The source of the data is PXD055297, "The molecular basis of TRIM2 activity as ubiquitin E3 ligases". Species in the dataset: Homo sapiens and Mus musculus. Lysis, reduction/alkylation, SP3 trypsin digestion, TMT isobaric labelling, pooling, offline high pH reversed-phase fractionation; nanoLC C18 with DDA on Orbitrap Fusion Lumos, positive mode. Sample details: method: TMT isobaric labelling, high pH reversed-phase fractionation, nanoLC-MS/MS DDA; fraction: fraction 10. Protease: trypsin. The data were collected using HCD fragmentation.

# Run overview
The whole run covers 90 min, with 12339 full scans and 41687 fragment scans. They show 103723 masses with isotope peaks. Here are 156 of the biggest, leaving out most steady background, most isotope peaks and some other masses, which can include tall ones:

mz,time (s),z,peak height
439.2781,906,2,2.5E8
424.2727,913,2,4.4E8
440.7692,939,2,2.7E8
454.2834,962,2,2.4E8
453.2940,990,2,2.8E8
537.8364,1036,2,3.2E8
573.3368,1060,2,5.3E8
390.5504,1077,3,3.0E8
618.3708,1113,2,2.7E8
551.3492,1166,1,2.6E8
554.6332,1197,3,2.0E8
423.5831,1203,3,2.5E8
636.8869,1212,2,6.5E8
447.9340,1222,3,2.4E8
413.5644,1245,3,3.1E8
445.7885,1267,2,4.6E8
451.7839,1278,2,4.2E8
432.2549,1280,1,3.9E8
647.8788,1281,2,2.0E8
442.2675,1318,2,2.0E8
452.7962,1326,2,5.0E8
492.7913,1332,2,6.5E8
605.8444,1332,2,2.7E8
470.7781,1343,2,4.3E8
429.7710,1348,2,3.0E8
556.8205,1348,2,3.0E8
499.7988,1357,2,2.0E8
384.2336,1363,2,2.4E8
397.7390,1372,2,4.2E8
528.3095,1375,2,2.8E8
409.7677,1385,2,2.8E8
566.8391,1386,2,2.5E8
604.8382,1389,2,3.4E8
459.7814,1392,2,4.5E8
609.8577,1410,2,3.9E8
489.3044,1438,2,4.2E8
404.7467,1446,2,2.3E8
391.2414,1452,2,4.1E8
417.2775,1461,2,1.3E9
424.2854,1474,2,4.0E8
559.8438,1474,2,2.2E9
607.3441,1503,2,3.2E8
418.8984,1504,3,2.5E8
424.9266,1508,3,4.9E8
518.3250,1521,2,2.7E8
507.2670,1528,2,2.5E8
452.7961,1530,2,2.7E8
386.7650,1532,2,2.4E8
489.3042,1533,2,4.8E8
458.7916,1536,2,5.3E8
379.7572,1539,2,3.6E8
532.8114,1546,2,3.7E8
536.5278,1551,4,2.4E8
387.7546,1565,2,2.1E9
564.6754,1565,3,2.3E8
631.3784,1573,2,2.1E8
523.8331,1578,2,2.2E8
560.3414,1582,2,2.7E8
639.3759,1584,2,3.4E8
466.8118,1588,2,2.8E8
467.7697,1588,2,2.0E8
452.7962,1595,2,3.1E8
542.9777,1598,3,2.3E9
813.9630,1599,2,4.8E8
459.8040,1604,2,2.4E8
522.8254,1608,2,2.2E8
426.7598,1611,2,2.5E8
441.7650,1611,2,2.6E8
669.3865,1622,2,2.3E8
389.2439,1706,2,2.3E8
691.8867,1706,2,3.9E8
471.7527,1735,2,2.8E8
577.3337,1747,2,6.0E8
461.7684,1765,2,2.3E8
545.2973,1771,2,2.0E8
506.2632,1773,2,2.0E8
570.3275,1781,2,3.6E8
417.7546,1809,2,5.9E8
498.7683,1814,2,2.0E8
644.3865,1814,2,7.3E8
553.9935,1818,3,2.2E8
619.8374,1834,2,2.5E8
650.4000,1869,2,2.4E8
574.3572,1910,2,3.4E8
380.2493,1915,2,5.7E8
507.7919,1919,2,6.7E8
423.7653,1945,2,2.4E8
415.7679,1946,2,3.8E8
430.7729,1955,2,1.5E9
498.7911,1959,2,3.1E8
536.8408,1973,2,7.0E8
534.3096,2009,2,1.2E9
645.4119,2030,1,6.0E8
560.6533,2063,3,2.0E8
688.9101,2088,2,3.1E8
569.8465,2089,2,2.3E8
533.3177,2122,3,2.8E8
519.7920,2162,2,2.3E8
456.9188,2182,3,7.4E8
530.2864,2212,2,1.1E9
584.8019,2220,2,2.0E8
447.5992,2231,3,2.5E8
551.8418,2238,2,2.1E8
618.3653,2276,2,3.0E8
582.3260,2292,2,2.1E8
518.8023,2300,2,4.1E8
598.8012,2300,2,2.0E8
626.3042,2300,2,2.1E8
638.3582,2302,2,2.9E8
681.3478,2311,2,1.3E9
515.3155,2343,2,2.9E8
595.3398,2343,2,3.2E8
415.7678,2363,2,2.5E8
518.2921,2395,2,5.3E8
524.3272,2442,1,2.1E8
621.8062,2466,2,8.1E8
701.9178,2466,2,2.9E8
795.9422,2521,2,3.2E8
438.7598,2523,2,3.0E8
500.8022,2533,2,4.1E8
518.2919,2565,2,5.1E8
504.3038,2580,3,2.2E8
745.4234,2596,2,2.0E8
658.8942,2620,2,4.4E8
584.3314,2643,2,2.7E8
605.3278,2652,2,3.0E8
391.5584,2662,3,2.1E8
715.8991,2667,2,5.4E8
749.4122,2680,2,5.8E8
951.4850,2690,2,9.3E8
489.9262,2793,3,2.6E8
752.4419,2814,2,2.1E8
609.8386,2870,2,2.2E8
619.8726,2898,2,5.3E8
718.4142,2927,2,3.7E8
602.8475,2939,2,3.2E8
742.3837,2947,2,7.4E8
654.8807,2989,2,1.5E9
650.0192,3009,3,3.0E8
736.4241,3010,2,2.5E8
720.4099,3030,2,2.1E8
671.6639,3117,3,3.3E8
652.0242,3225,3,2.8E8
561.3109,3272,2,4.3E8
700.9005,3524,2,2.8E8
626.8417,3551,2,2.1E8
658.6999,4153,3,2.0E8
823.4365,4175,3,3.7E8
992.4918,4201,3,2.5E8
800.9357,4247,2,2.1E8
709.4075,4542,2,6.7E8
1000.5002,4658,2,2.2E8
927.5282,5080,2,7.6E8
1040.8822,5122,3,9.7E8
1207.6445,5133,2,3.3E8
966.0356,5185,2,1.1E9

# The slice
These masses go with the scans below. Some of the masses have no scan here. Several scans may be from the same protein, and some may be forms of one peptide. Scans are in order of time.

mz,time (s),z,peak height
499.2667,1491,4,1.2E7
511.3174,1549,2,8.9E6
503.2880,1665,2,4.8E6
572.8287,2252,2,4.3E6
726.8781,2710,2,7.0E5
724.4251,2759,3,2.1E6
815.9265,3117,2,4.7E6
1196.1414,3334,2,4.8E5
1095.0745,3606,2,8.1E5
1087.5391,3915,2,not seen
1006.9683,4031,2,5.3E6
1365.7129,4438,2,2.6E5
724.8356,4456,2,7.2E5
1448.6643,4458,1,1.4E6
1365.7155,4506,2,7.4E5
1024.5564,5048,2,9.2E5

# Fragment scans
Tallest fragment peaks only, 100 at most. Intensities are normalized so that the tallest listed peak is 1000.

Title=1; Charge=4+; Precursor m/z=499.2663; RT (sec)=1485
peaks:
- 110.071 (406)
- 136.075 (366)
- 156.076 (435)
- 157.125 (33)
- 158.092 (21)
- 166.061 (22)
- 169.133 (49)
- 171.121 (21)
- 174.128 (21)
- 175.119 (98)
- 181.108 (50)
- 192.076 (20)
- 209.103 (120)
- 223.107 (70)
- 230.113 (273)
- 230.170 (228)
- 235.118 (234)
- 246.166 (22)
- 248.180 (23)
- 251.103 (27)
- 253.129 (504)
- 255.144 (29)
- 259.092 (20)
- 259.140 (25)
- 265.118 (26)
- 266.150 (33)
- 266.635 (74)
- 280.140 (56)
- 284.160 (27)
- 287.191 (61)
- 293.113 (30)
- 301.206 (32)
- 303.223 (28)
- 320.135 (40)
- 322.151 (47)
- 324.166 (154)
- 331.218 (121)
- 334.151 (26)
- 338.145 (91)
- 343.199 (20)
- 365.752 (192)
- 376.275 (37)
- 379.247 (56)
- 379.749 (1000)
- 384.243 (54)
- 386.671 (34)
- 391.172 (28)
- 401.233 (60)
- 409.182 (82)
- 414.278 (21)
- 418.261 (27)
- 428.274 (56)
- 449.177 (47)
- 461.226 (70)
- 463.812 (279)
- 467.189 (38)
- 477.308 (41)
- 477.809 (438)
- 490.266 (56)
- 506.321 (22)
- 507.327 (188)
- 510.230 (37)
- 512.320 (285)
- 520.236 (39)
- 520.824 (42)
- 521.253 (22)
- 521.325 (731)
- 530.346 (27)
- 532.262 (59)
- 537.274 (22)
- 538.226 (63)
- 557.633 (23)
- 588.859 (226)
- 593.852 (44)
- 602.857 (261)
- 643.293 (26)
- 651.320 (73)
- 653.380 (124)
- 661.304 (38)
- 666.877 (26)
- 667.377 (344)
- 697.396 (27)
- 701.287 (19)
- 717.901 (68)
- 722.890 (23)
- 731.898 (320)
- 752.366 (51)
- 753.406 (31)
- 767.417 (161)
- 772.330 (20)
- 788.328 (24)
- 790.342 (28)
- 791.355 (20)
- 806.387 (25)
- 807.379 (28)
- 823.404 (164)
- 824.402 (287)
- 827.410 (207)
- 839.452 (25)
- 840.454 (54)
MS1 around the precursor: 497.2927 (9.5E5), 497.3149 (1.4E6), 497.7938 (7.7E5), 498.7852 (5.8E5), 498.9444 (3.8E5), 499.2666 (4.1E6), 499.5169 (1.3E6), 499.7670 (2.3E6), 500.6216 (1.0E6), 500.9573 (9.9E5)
Peak annotations:
mz,ion
379.749,b3++
521.325,b6++
253.129,y2
477.809,b5++
156.076,y1
110.071,H immonium
136.075,Y immonium
667.377,b8++
731.898,b9++
512.320,b6-H2O++
602.857,b7++
235.118,y2-H2O
230.170,intact tag
767.417,b10++
324.166,y3
209.103,internal AH
338.145,internal EAH
409.182,internal EAHA
266.635,y5++
223.107,internal SY-CO
461.226,y4
287.191,b1
401.233,b2
532.262,y5
280.140,internal AHA
428.274,b4++
181.108,internal AH-CO
322.151,y6-H2O++
593.852,b7-H2O++
320.135,internal EAH-H2O
661.304,y6
467.189,internal EEAH
386.671,y7-H2O++
266.150,internal PVS-H2O
293.113,internal YE
790.342,y7
251.103,internal SY
284.160,internal PVS
265.118,internal YE-CO
643.293,y6-H2O
722.890,b9-H2O++
557.633,b11+++
772.330,y7-H2O
259.092,internal EE
Peptide call: [TMT6plex]-GNK[TMT6plex]PVSYEEAHAPH
Confidence: secure
From: Small ribosomal subunit protein uS3m (Mrps24, Q9CQV5)

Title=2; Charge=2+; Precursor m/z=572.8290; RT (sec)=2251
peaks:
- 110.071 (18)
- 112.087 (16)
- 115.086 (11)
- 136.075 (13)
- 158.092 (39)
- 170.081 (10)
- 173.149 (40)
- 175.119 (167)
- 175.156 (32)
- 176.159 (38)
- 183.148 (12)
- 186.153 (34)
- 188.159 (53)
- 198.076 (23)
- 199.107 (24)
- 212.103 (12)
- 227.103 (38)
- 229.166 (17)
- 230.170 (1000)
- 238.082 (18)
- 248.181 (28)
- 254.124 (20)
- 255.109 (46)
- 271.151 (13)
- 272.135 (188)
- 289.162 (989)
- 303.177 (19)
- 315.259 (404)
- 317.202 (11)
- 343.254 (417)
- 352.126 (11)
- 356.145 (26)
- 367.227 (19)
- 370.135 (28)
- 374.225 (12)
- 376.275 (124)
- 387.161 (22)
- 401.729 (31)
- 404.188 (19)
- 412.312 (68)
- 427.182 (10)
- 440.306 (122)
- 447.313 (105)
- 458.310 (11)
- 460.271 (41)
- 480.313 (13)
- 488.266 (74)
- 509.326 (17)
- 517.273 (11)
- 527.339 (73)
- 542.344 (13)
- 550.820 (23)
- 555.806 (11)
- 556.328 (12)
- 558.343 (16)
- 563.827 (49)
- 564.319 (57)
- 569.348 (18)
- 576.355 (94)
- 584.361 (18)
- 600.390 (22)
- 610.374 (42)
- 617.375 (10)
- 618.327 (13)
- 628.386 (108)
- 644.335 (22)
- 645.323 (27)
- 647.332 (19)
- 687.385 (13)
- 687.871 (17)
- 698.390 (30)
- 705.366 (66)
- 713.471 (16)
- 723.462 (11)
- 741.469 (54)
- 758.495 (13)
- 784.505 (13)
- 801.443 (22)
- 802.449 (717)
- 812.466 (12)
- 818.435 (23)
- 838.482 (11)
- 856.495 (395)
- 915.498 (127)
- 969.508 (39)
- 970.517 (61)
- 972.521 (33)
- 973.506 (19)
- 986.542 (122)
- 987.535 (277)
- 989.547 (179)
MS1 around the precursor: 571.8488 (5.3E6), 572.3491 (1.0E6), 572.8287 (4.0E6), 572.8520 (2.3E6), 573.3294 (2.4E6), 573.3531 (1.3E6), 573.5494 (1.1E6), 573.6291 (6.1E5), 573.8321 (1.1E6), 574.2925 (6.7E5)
Peak annotations:
mz,ion
230.170,intact tag
289.162,y2
856.495,b6
272.135,y2-NH3
175.119,y1
440.306,b2
628.386,b4
527.339,b3
412.312,a2
564.319,precursor-NH3++
741.469,b5
563.827,precursor-H2O++
610.374,b4-H2O
158.092,y1-NH3
818.435,y7
600.390,a4
387.161,y3-NH3
404.188,y3
509.326,b3-H2O
713.471,a5
112.087,R-NH3 immonium
271.151,y2-H2O
723.462,b5-H2O
517.273,y4
838.482,b6-H2O
Peptide call: [TMT6plex]-PISTLDNR
Confidence: secure
From: DnaJ homolog subfamily A member 1 (Dnaja1, P63037)

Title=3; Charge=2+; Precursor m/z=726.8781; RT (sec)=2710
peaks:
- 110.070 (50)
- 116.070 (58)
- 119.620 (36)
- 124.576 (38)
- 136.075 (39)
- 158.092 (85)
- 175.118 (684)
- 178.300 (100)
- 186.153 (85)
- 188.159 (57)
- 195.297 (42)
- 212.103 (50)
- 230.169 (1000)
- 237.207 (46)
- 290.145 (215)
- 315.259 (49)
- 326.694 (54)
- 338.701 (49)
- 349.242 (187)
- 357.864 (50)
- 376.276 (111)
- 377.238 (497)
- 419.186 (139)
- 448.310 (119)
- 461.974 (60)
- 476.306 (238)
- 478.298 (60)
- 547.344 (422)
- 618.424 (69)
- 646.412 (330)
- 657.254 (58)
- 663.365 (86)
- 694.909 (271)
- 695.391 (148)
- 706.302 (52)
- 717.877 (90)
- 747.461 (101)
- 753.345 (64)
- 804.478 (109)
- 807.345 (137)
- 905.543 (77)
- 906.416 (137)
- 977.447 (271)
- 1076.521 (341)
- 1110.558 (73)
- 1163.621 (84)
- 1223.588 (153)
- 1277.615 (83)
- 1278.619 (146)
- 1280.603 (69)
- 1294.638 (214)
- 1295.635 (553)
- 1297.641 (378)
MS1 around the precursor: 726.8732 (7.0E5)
Peak annotations:
mz,ion
230.169,intact tag
175.118,y1
377.238,b1
547.344,b3
1076.521,y10
646.412,b4
977.447,y9
476.306,b2
290.145,y2
349.242,a1
1278.619,b10
419.186,y3
906.416,y8
807.345,y7
448.310,a2
804.478,b6
747.461,b5
717.877,precursor-H2O++
158.092,y1-NH3
1163.621,b9
706.302,y6
Peptide call: [TMT6plex]-FVAVTGTEEDR
Confidence: secure
From: NSFL1 cofactor p47 (Nsfl1c, Q9CZ44)

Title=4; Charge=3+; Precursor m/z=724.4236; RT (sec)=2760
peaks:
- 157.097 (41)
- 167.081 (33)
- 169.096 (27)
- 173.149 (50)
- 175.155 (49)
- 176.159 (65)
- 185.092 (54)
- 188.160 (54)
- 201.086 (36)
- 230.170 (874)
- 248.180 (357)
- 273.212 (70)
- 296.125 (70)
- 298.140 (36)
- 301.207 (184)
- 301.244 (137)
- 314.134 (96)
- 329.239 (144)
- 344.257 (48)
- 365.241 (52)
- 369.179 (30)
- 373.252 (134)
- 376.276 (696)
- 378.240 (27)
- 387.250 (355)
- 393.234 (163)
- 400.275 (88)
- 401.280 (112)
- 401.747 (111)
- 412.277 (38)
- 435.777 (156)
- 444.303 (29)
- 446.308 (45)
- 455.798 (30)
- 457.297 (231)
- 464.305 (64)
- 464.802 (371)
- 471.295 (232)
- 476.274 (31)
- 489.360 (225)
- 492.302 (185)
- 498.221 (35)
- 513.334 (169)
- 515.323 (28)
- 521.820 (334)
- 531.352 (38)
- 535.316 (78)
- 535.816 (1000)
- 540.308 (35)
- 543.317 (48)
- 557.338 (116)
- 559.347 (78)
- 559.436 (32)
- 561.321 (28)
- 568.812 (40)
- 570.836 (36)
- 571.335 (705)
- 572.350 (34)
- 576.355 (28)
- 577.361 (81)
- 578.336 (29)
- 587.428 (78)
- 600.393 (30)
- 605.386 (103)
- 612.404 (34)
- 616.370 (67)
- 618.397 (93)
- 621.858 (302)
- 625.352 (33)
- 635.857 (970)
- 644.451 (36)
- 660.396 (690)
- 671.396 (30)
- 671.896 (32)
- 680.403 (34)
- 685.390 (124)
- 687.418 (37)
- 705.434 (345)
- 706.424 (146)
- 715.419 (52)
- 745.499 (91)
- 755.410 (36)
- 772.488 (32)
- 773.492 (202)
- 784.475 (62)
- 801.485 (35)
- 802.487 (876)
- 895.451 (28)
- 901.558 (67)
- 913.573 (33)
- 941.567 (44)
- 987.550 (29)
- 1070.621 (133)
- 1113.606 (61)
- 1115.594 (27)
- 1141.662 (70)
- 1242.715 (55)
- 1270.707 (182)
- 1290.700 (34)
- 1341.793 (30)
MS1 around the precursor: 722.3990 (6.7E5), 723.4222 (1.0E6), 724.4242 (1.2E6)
Peak annotations:
mz,ion
535.816,b6++
635.857,b8++
802.487,y5
230.170,intact tag
571.335,b7++
376.276,y1
387.250,b3++
705.434,y4
471.295,b5++
489.360,y2
773.492,b3
1270.707,b8
393.234,y5-NH3++
435.777,b4++
1070.621,b6
685.390,b9++
401.747,y5++
314.134,internal PSE
618.397,y3
745.499,a3
587.428,b1
296.125,internal PSE-H2O
1141.662,b7
901.558,y6
784.475,y5-H2O
1242.715,a8
185.092,internal PS
157.097,internal PS-CO
687.418,y4-H2O
644.451,b2
755.410,y12-H2O++
298.140,internal EPA
201.086,internal AE
498.221,internal PAEAE
167.081,internal PS-H2O
559.436,a1
600.393,y3-H2O
369.179,internal PAEA
169.096,internal PA
Peptide call: [TMT6plex]-K[TMT6plex]GEPAEAEVPSEIK[TMT6plex]
Confidence: secure
From: FK506-binding protein 15 (Fkbp15, Q6P9Q6)

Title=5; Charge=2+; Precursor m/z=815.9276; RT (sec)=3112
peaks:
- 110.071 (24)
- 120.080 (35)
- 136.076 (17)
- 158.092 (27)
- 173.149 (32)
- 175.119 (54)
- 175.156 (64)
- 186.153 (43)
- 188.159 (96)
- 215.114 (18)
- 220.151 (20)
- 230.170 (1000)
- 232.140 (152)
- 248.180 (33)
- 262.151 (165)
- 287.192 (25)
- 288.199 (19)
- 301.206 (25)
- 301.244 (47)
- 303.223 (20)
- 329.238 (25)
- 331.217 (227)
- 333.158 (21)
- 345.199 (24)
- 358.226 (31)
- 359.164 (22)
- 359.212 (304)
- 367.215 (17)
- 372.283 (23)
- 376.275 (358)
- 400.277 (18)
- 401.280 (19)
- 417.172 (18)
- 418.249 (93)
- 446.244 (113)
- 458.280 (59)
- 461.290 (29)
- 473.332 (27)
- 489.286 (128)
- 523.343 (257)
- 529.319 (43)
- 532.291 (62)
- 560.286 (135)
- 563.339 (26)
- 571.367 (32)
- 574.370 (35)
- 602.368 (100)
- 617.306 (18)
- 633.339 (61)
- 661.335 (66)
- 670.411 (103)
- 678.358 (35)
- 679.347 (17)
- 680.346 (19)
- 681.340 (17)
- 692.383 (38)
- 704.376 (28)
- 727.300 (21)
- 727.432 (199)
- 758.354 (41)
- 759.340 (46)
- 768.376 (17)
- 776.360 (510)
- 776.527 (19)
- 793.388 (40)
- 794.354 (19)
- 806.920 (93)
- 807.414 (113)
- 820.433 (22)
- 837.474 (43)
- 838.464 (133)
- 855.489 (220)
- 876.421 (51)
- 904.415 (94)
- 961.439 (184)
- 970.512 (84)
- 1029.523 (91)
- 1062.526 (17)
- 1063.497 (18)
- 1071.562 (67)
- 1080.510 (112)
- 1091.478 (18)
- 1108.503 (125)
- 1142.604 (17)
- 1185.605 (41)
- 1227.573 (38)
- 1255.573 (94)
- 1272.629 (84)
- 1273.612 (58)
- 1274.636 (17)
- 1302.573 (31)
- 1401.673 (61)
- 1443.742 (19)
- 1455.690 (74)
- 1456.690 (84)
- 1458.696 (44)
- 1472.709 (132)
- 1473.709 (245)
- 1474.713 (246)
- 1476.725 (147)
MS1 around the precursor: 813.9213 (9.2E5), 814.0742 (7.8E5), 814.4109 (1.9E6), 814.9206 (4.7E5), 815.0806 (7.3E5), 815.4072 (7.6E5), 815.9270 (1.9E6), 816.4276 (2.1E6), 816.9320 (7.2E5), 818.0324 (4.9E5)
Peak annotations:
mz,ion
230.170,intact tag
776.360,b5
376.275,y1
359.212,b1
523.343,y2
331.217,a1
855.489,y5
727.432,y4
961.439,b7
560.286,b3
838.464,y5-NH3
1108.503,b8
807.414,precursor-NH3++
446.244,b2
1080.510,a8
670.411,y3
904.415,b6
1255.573,b9
418.249,a2
806.920,precursor-H2O++
1272.629,y9
970.512,y6
1071.562,y7
661.335,b4
532.291,a3
633.339,a4
876.421,a6
759.340,b5-NH3
1185.605,y8
758.354,b5-H2O
1227.573,a9
120.080,F immonium
1091.478,b8-NH3
Peptide call: [TMT6plex]-ESNTDQGFFK[TMT6plex]
Confidence: secure
From: Chromobox protein homolog 8 (CBX8, Q9HC52, Homo sapiens)

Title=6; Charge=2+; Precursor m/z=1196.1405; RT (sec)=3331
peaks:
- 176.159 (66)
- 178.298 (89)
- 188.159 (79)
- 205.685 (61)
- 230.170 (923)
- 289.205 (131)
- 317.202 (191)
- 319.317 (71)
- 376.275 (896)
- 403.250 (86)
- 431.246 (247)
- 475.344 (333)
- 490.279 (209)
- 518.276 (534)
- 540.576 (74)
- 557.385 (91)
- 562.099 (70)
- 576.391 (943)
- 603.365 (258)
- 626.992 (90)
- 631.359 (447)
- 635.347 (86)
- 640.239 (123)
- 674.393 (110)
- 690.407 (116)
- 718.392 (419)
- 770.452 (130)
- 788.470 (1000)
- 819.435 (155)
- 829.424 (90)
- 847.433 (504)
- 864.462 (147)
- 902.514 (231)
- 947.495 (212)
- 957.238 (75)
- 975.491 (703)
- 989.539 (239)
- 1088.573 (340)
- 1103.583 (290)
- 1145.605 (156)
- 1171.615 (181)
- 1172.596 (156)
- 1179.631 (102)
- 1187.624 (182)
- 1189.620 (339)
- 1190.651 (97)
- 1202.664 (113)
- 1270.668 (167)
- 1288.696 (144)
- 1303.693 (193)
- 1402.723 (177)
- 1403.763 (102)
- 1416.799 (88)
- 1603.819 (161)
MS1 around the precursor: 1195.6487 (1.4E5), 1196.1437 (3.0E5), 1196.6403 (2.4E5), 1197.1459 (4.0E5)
Peak annotations:
mz,ion
788.470,y5
576.391,y3
230.170,intact tag
376.275,y1
975.491,b7
518.276,b3
847.433,b6
631.359,b4
718.392,b5
1088.573,b8
1189.620,b9
475.344,y2
1103.583,y8
603.365,a4
431.246,b2
989.539,y7
902.514,y6
947.495,a7
490.279,a3
1303.693,y10
317.202,b1
1187.624,precursor-NH3++
1171.615,b9-H2O
1402.723,b11
1270.668,b10-H2O
1603.819,b13
1172.596,b9-NH3
819.435,a6
1288.696,b10
289.205,a1
770.452,y5-H2O
1202.664,y9
674.393,y4-NH3
829.424,b6-H2O
1416.799,y11
403.250,a2
Peptide call: [TMT6plex]-SNSLSEQLTVNSNPDTVK[TMT6plex]
Confidence: secure
From: FK506-binding protein 15 (Fkbp15, Q6P9Q6)

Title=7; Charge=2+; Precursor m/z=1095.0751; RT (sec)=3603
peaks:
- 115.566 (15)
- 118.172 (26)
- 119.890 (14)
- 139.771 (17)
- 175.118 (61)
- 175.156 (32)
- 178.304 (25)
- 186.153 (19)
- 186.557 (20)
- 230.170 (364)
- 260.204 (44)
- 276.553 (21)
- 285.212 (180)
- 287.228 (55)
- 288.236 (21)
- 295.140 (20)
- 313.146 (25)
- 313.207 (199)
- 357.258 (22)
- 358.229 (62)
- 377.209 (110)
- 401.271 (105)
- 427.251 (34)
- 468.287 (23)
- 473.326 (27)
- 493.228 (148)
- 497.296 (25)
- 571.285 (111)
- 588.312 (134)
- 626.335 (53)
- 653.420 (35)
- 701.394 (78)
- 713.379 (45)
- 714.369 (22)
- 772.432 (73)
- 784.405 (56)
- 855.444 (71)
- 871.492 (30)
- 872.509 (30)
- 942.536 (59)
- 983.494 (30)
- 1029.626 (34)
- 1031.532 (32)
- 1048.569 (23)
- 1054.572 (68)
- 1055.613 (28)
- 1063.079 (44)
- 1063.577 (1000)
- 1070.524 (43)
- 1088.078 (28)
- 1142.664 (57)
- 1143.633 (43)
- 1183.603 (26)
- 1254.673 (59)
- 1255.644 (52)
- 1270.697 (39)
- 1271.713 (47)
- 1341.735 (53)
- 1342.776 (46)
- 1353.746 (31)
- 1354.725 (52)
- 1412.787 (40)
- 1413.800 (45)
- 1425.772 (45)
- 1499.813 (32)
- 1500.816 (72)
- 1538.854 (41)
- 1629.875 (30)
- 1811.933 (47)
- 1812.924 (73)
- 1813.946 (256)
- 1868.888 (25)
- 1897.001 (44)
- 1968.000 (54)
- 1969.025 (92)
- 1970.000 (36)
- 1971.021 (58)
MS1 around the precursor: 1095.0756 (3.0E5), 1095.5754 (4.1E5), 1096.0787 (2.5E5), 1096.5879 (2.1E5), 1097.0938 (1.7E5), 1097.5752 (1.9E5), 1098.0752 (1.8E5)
Peak annotations:
mz,ion
230.170,intact tag
588.312,y5
571.285,y5-NH3
377.209,b1
701.394,y6
772.432,y7
1812.924,y18
855.444,b7-CH4SO
175.118,y1
942.536,y9
1142.664,y11
784.405,b6-CH4SO
1341.735,y13
626.335,b4-CH4SO
1413.800,y14 M+1
1063.079,precursor-CH4SO++
1070.524,b9-CH4SO
1412.787,y14
1270.697,y12
1499.813,y15
871.492,y8
983.494,b8-CH4SO
1055.613,y10
Peptide call: [TMT6plex]-M[Oxidation]PSESAAQSLAVALPSQTR
Confidence: secure
From: Pleiotropic regulator 1 (Plrg1, Q922V4)

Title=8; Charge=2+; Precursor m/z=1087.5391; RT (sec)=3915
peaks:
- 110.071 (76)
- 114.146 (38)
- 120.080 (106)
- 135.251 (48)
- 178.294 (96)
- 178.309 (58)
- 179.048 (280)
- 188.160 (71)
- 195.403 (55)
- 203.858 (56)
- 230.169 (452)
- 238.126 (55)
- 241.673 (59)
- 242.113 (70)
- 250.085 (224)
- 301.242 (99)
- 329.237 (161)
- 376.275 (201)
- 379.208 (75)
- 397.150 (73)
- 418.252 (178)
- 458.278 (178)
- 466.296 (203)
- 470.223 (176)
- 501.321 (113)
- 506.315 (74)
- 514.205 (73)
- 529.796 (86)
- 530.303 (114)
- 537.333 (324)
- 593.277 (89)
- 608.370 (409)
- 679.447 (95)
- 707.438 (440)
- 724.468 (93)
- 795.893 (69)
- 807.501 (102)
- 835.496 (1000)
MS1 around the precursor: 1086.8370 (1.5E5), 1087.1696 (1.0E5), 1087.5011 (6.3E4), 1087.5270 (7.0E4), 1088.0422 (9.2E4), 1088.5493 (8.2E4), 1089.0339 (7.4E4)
Peak annotations:
mz,ion
835.496,b6
230.169,intact tag
707.438,b5
608.370,b4
537.333,b3
179.048,y1
250.085,y2
466.296,b2
470.223,internal PGSLD
329.237,b1
120.080,F immonium
807.501,a6
301.242,a1
679.447,a5
529.796,b9-H2O++
110.071,H immonium
379.208,internal HAAV
397.150,y3
242.113,internal PGS
795.893,b14-NH3++
Peptide call: [TMT6plex]-VHAAVQPGSLDSESGIFAC[Carbamidomethyl]
Confidence: secure
From: Pleiotropic regulator 1 (Plrg1, Q922V4)

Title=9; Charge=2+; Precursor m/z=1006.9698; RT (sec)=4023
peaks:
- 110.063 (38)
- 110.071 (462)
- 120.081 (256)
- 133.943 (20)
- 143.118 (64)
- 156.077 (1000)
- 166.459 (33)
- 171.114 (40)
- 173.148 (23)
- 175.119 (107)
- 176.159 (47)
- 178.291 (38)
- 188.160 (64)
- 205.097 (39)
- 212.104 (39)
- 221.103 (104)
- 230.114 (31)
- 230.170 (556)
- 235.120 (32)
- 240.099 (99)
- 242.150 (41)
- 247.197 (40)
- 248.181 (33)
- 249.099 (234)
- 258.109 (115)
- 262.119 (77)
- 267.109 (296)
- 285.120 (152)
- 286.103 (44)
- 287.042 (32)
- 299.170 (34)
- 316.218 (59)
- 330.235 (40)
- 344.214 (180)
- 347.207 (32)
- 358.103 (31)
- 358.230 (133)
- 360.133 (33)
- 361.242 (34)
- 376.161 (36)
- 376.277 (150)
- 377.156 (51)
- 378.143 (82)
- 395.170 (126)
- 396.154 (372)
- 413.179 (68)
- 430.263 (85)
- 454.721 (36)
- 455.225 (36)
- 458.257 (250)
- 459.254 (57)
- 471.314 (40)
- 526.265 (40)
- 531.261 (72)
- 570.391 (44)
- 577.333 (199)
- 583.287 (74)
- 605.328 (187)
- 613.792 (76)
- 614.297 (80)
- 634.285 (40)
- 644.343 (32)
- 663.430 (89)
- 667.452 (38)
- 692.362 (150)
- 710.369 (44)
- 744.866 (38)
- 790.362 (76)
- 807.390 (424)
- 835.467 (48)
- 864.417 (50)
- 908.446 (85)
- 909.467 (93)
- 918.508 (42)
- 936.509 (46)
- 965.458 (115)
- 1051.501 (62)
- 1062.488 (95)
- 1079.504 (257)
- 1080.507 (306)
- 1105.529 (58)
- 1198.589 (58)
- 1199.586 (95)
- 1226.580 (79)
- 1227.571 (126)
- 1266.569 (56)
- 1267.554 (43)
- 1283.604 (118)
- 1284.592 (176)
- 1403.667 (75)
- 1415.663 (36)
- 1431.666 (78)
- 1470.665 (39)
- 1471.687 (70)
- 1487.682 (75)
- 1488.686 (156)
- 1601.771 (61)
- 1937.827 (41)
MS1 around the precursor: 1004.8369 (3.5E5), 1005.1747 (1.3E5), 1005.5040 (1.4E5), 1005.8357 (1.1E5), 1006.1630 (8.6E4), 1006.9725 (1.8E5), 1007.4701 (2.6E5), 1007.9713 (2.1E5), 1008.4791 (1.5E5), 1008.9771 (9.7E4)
Peak annotations:
mz,ion
156.077,y1
230.170,intact tag
110.071,H immonium
807.390,b5
396.154,y3-NH3
1080.507,b8 M+1
267.109,y2-H2O
1079.504,b8
120.081,F immonium
458.257,b2
577.333,a3
605.328,b3
344.214,b1
285.120,y2
692.362,b4
395.170,y3-H2O
1283.604,b10
258.109,internal QE
965.458,b7
240.099,internal QE-H2O
1062.488,b8-NH3
908.446,b6
430.263,a2
1226.580,b9
262.119,internal NF
790.362,b5-NH3
1487.682,b12
583.287,y5
413.179,y3
143.118,internal GI-CO
1051.501,a8
316.218,a1
1105.529,y10
1266.569,b10-NH3
242.150,internal IQ
526.265,y4
171.114,internal GI
205.097,internal FG
1470.665,b12-NH3
376.161,internal GNFG
230.114,internal QE-CO
Peptide call: [TMT6plex]-NNFSDTGNFGFGIQEH
Confidence: secure
From: Large ribosomal subunit protein uL5 (Rpl11, Q9CXW4)

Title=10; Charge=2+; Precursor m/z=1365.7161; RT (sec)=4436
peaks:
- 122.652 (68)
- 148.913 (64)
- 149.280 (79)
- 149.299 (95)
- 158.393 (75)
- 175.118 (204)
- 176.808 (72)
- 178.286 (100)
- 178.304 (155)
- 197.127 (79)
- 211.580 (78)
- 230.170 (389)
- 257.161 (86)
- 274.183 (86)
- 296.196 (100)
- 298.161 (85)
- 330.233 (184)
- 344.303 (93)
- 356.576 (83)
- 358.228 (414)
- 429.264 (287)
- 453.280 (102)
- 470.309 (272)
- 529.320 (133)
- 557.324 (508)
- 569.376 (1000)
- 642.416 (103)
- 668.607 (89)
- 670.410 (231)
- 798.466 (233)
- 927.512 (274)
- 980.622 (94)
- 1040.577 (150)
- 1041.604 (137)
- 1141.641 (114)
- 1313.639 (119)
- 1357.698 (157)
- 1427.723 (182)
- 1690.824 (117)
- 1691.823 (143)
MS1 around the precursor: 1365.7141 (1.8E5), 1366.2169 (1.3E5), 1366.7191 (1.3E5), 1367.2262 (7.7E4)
Peak annotations:
mz,ion
569.376,y5
557.324,b3
358.228,b1
230.170,intact tag
429.264,b2
927.512,b6
470.309,y4
798.466,b5
670.410,b4
175.118,y1
330.233,a1
1040.577,b7
1691.823,y16 M+1
529.320,a3
1313.639,y13
1690.824,y16
1141.641,b8
642.416,a4
453.280,y4-NH3
296.196,internal VPV
274.183,y2
257.161,y2-NH3
197.127,internal VP
Peptide call: [TMT6plex]-QAQLQELTYLNGGSENADVPVVR
Confidence: secure
From: KH domain-containing, RNA-binding, signal transduction-associated protein 3 (Khdrbs3, Q9R226)

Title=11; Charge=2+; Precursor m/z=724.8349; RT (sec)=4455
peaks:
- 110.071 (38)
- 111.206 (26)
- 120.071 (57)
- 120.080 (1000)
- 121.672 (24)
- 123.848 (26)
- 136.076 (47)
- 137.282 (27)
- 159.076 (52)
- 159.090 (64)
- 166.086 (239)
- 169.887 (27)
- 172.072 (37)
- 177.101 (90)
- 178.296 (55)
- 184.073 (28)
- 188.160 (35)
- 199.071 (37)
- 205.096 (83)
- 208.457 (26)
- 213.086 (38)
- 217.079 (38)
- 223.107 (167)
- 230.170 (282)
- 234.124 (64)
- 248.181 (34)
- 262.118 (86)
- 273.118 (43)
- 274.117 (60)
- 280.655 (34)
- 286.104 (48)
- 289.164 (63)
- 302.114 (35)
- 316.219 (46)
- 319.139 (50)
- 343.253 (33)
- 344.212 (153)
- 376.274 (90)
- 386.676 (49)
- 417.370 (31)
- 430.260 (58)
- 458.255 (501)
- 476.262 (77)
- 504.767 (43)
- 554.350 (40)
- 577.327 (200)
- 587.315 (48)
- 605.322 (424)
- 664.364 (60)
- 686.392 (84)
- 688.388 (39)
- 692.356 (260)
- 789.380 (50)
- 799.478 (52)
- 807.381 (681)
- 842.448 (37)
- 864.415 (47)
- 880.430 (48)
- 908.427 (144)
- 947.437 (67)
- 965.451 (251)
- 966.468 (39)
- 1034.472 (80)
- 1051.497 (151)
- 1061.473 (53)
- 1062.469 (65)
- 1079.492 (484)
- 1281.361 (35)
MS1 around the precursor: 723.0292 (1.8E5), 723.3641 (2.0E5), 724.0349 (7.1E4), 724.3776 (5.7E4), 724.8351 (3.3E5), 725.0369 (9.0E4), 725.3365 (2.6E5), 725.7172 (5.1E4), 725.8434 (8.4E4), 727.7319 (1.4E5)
Relative to scan 9, the neutral mass is about 564.27 Da lighter. The peaks in common include scan 9's b1, b2, b3, b4, b5, b6, b7 and b8.
Peak annotations:
mz,ion
120.080,F immonium
807.381,b5
458.255,b2
1079.492,b8
605.322,b3
230.170,intact tag
692.356,b4
965.451,b7
166.086,y1
577.327,a3
223.107,y2
344.212,b1
1051.497,a8
908.427,b6
262.118,internal NF
205.096,y2-H2O
947.437,b7-H2O
1062.469,b8-NH3
234.124,internal NF-CO
664.364,a4
430.260,a2
1061.473,b8-H2O
159.076,internal TG
319.139,internal GNF
587.315,b3-H2O
880.430,a6
316.219,a1
273.118,internal TGN
217.079,internal DT
199.071,internal DT-H2O
172.072,internal GN
Peptide call: [TMT6plex]-NNFSDTGNFGF
Confidence: secure
From: Large ribosomal subunit protein uL5 (Rpl11, Q9CXW4)

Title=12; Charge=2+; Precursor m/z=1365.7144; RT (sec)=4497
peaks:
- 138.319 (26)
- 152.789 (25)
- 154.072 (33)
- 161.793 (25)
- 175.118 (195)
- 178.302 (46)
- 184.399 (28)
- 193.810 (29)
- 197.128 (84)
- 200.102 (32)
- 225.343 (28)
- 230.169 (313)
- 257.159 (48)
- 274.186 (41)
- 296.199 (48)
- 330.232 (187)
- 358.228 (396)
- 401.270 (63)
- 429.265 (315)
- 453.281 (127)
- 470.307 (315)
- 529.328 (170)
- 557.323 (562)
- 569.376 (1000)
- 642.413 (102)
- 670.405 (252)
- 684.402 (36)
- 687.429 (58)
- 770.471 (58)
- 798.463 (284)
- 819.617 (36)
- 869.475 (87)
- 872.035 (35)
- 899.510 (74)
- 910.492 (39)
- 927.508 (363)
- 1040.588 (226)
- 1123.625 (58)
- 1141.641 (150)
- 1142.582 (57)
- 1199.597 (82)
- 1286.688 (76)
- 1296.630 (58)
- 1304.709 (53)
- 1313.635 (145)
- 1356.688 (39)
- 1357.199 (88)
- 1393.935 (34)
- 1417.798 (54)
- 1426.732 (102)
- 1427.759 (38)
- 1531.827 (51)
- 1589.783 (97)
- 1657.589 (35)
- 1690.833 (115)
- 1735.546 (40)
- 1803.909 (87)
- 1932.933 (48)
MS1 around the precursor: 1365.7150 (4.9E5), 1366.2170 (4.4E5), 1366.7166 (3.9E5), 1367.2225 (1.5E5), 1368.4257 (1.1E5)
Same precursor as scan 10. The peaks in common include that scan's b7, b8, y1, y2, y4, y5, y13 and y16.
Peak annotations:
mz,ion
569.376,y5
557.323,b3
358.228,b1
927.508,b6
429.265,b2
470.307,y4
230.169,intact tag
798.463,b5
670.405,b4
1040.588,b7
175.118,y1
330.232,a1
529.328,a3
1141.641,b8
1313.635,y13
453.281,y4-NH3
1690.833,y16
1426.732,y14
642.413,a4
1589.783,y15
1357.199,precursor-NH3++
1803.909,y17
869.475,y8
197.128,internal VP
1199.597,y12
1286.688,b9-H2O
899.510,a6
401.270,a2
770.471,a5
1123.625,b8-H2O
1296.630,y13-NH3
1142.582,y11
1417.798,b10
1304.709,b9
1531.827,b11
257.159,y2-NH3
274.186,y2
910.492,b6-NH3
684.402,y6
200.102,internal AQ
Peptide call: [TMT6plex]-QAQLQELTYLNGGSENADVPVVR
Confidence: secure
From: KH domain-containing, RNA-binding, signal transduction-associated protein 3 (Khdrbs3, Q9R226)

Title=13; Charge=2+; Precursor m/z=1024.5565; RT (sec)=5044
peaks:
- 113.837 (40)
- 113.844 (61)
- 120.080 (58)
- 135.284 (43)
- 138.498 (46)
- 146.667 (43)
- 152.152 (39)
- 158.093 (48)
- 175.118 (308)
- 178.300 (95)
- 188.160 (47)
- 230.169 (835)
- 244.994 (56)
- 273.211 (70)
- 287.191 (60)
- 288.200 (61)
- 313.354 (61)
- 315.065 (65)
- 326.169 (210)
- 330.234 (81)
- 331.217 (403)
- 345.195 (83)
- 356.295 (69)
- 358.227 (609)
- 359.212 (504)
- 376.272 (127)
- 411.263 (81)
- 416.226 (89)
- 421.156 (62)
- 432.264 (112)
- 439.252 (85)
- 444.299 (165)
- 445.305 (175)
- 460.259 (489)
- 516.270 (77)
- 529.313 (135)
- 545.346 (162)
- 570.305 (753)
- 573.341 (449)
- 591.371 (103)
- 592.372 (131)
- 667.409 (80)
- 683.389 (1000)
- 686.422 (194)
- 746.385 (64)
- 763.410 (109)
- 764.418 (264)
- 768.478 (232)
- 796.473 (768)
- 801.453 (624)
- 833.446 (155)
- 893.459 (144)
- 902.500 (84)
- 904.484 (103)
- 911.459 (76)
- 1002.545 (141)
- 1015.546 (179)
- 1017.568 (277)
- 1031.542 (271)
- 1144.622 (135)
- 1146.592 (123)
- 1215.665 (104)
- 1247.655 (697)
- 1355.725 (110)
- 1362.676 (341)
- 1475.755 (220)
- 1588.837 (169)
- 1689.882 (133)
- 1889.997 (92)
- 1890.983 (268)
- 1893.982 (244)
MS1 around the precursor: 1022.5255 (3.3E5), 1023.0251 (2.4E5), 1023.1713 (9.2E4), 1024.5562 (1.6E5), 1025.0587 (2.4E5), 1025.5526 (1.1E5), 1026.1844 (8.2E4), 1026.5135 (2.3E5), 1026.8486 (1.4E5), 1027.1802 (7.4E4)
Peak annotations:
mz,ion
230.169,intact tag
1247.655,y13
801.453,b5
359.212,b1
460.259,b2
573.341,b3
331.217,a1
1362.676,y14
175.118,y1
1017.568,y11
1031.542,b7
1475.755,y15
686.422,b4
1015.546,precursor-H2O++
1588.837,y16
545.346,a3
833.446,y9
1144.622,b8
1689.882,y17
1146.592,y12
432.264,a2
1355.725,b11-H2O
1215.665,b9
904.484,y10
902.500,b6
516.270,y5-NH3
288.200,y2
158.093,y1-NH3
Peptide call: [TMT6plex]-ETLLDTELASAAAGTSLR
Confidence: secure
From: FK506-binding protein 15 (Fkbp15, Q6P9Q6)

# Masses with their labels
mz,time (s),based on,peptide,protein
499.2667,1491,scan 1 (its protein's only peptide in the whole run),[TMT6plex]-GNK[TMT6plex]PVSYEEAHAPH,Mrps24 (rests on one peptide)
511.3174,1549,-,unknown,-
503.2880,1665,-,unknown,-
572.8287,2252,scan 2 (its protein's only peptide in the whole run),[TMT6plex]-PISTLDNR,Dnaja1 (rests on one peptide)
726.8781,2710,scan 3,[TMT6plex]-FVAVTGTEEDR,Nsfl1c
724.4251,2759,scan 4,[TMT6plex]-K[TMT6plex]GEPAEAEVPSEIK[TMT6plex],Fkbp15
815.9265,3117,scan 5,[TMT6plex]-ESNTDQGFFK[TMT6plex],CBX8
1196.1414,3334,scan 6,[TMT6plex]-SNSLSEQLTVNSNPDTVK[TMT6plex],Fkbp15
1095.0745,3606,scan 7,[TMT6plex]-M[Oxidation]PSESAAQSLAVALPSQTR,Plrg1
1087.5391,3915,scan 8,[TMT6plex]-VHAAVQPGSLDSESGIFAC[Carbamidomethyl],Plrg1
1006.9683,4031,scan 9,[TMT6plex]-NNFSDTGNFGFGIQEH,Rpl11
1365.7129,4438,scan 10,[TMT6plex]-QAQLQELTYLNGGSENADVPVVR,Khdrbs3
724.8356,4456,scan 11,[TMT6plex]-NNFSDTGNFGF,Rpl11
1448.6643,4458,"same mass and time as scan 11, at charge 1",[TMT6plex]-NNFSDTGNFGF,Rpl11
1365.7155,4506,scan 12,[TMT6plex]-QAQLQELTYLNGGSENADVPVVR,Khdrbs3
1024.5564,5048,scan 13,[TMT6plex]-ETLLDTELASAAAGTSLR,Fkbp15

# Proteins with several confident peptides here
- Scans 4, 6 and 13: 3 peptides of FK506-binding protein 15 (Fkbp15, Q6P9Q6). These scans cover residues 342-359, 1002-1015 and 1131-1148 of its 1216 residues.
- Scans 7 and 8: 2 peptides of Pleiotropic regulator 1 (Plrg1, Q922V4). These scans cover residues 117-135 and 449-467 of its 513 residues.
- Scans 9 and 11: 2 peptides of Large ribosomal subunit protein uL5 (Rpl11, Q9CXW4). These scans cover residues 97-112 of its 178 residues.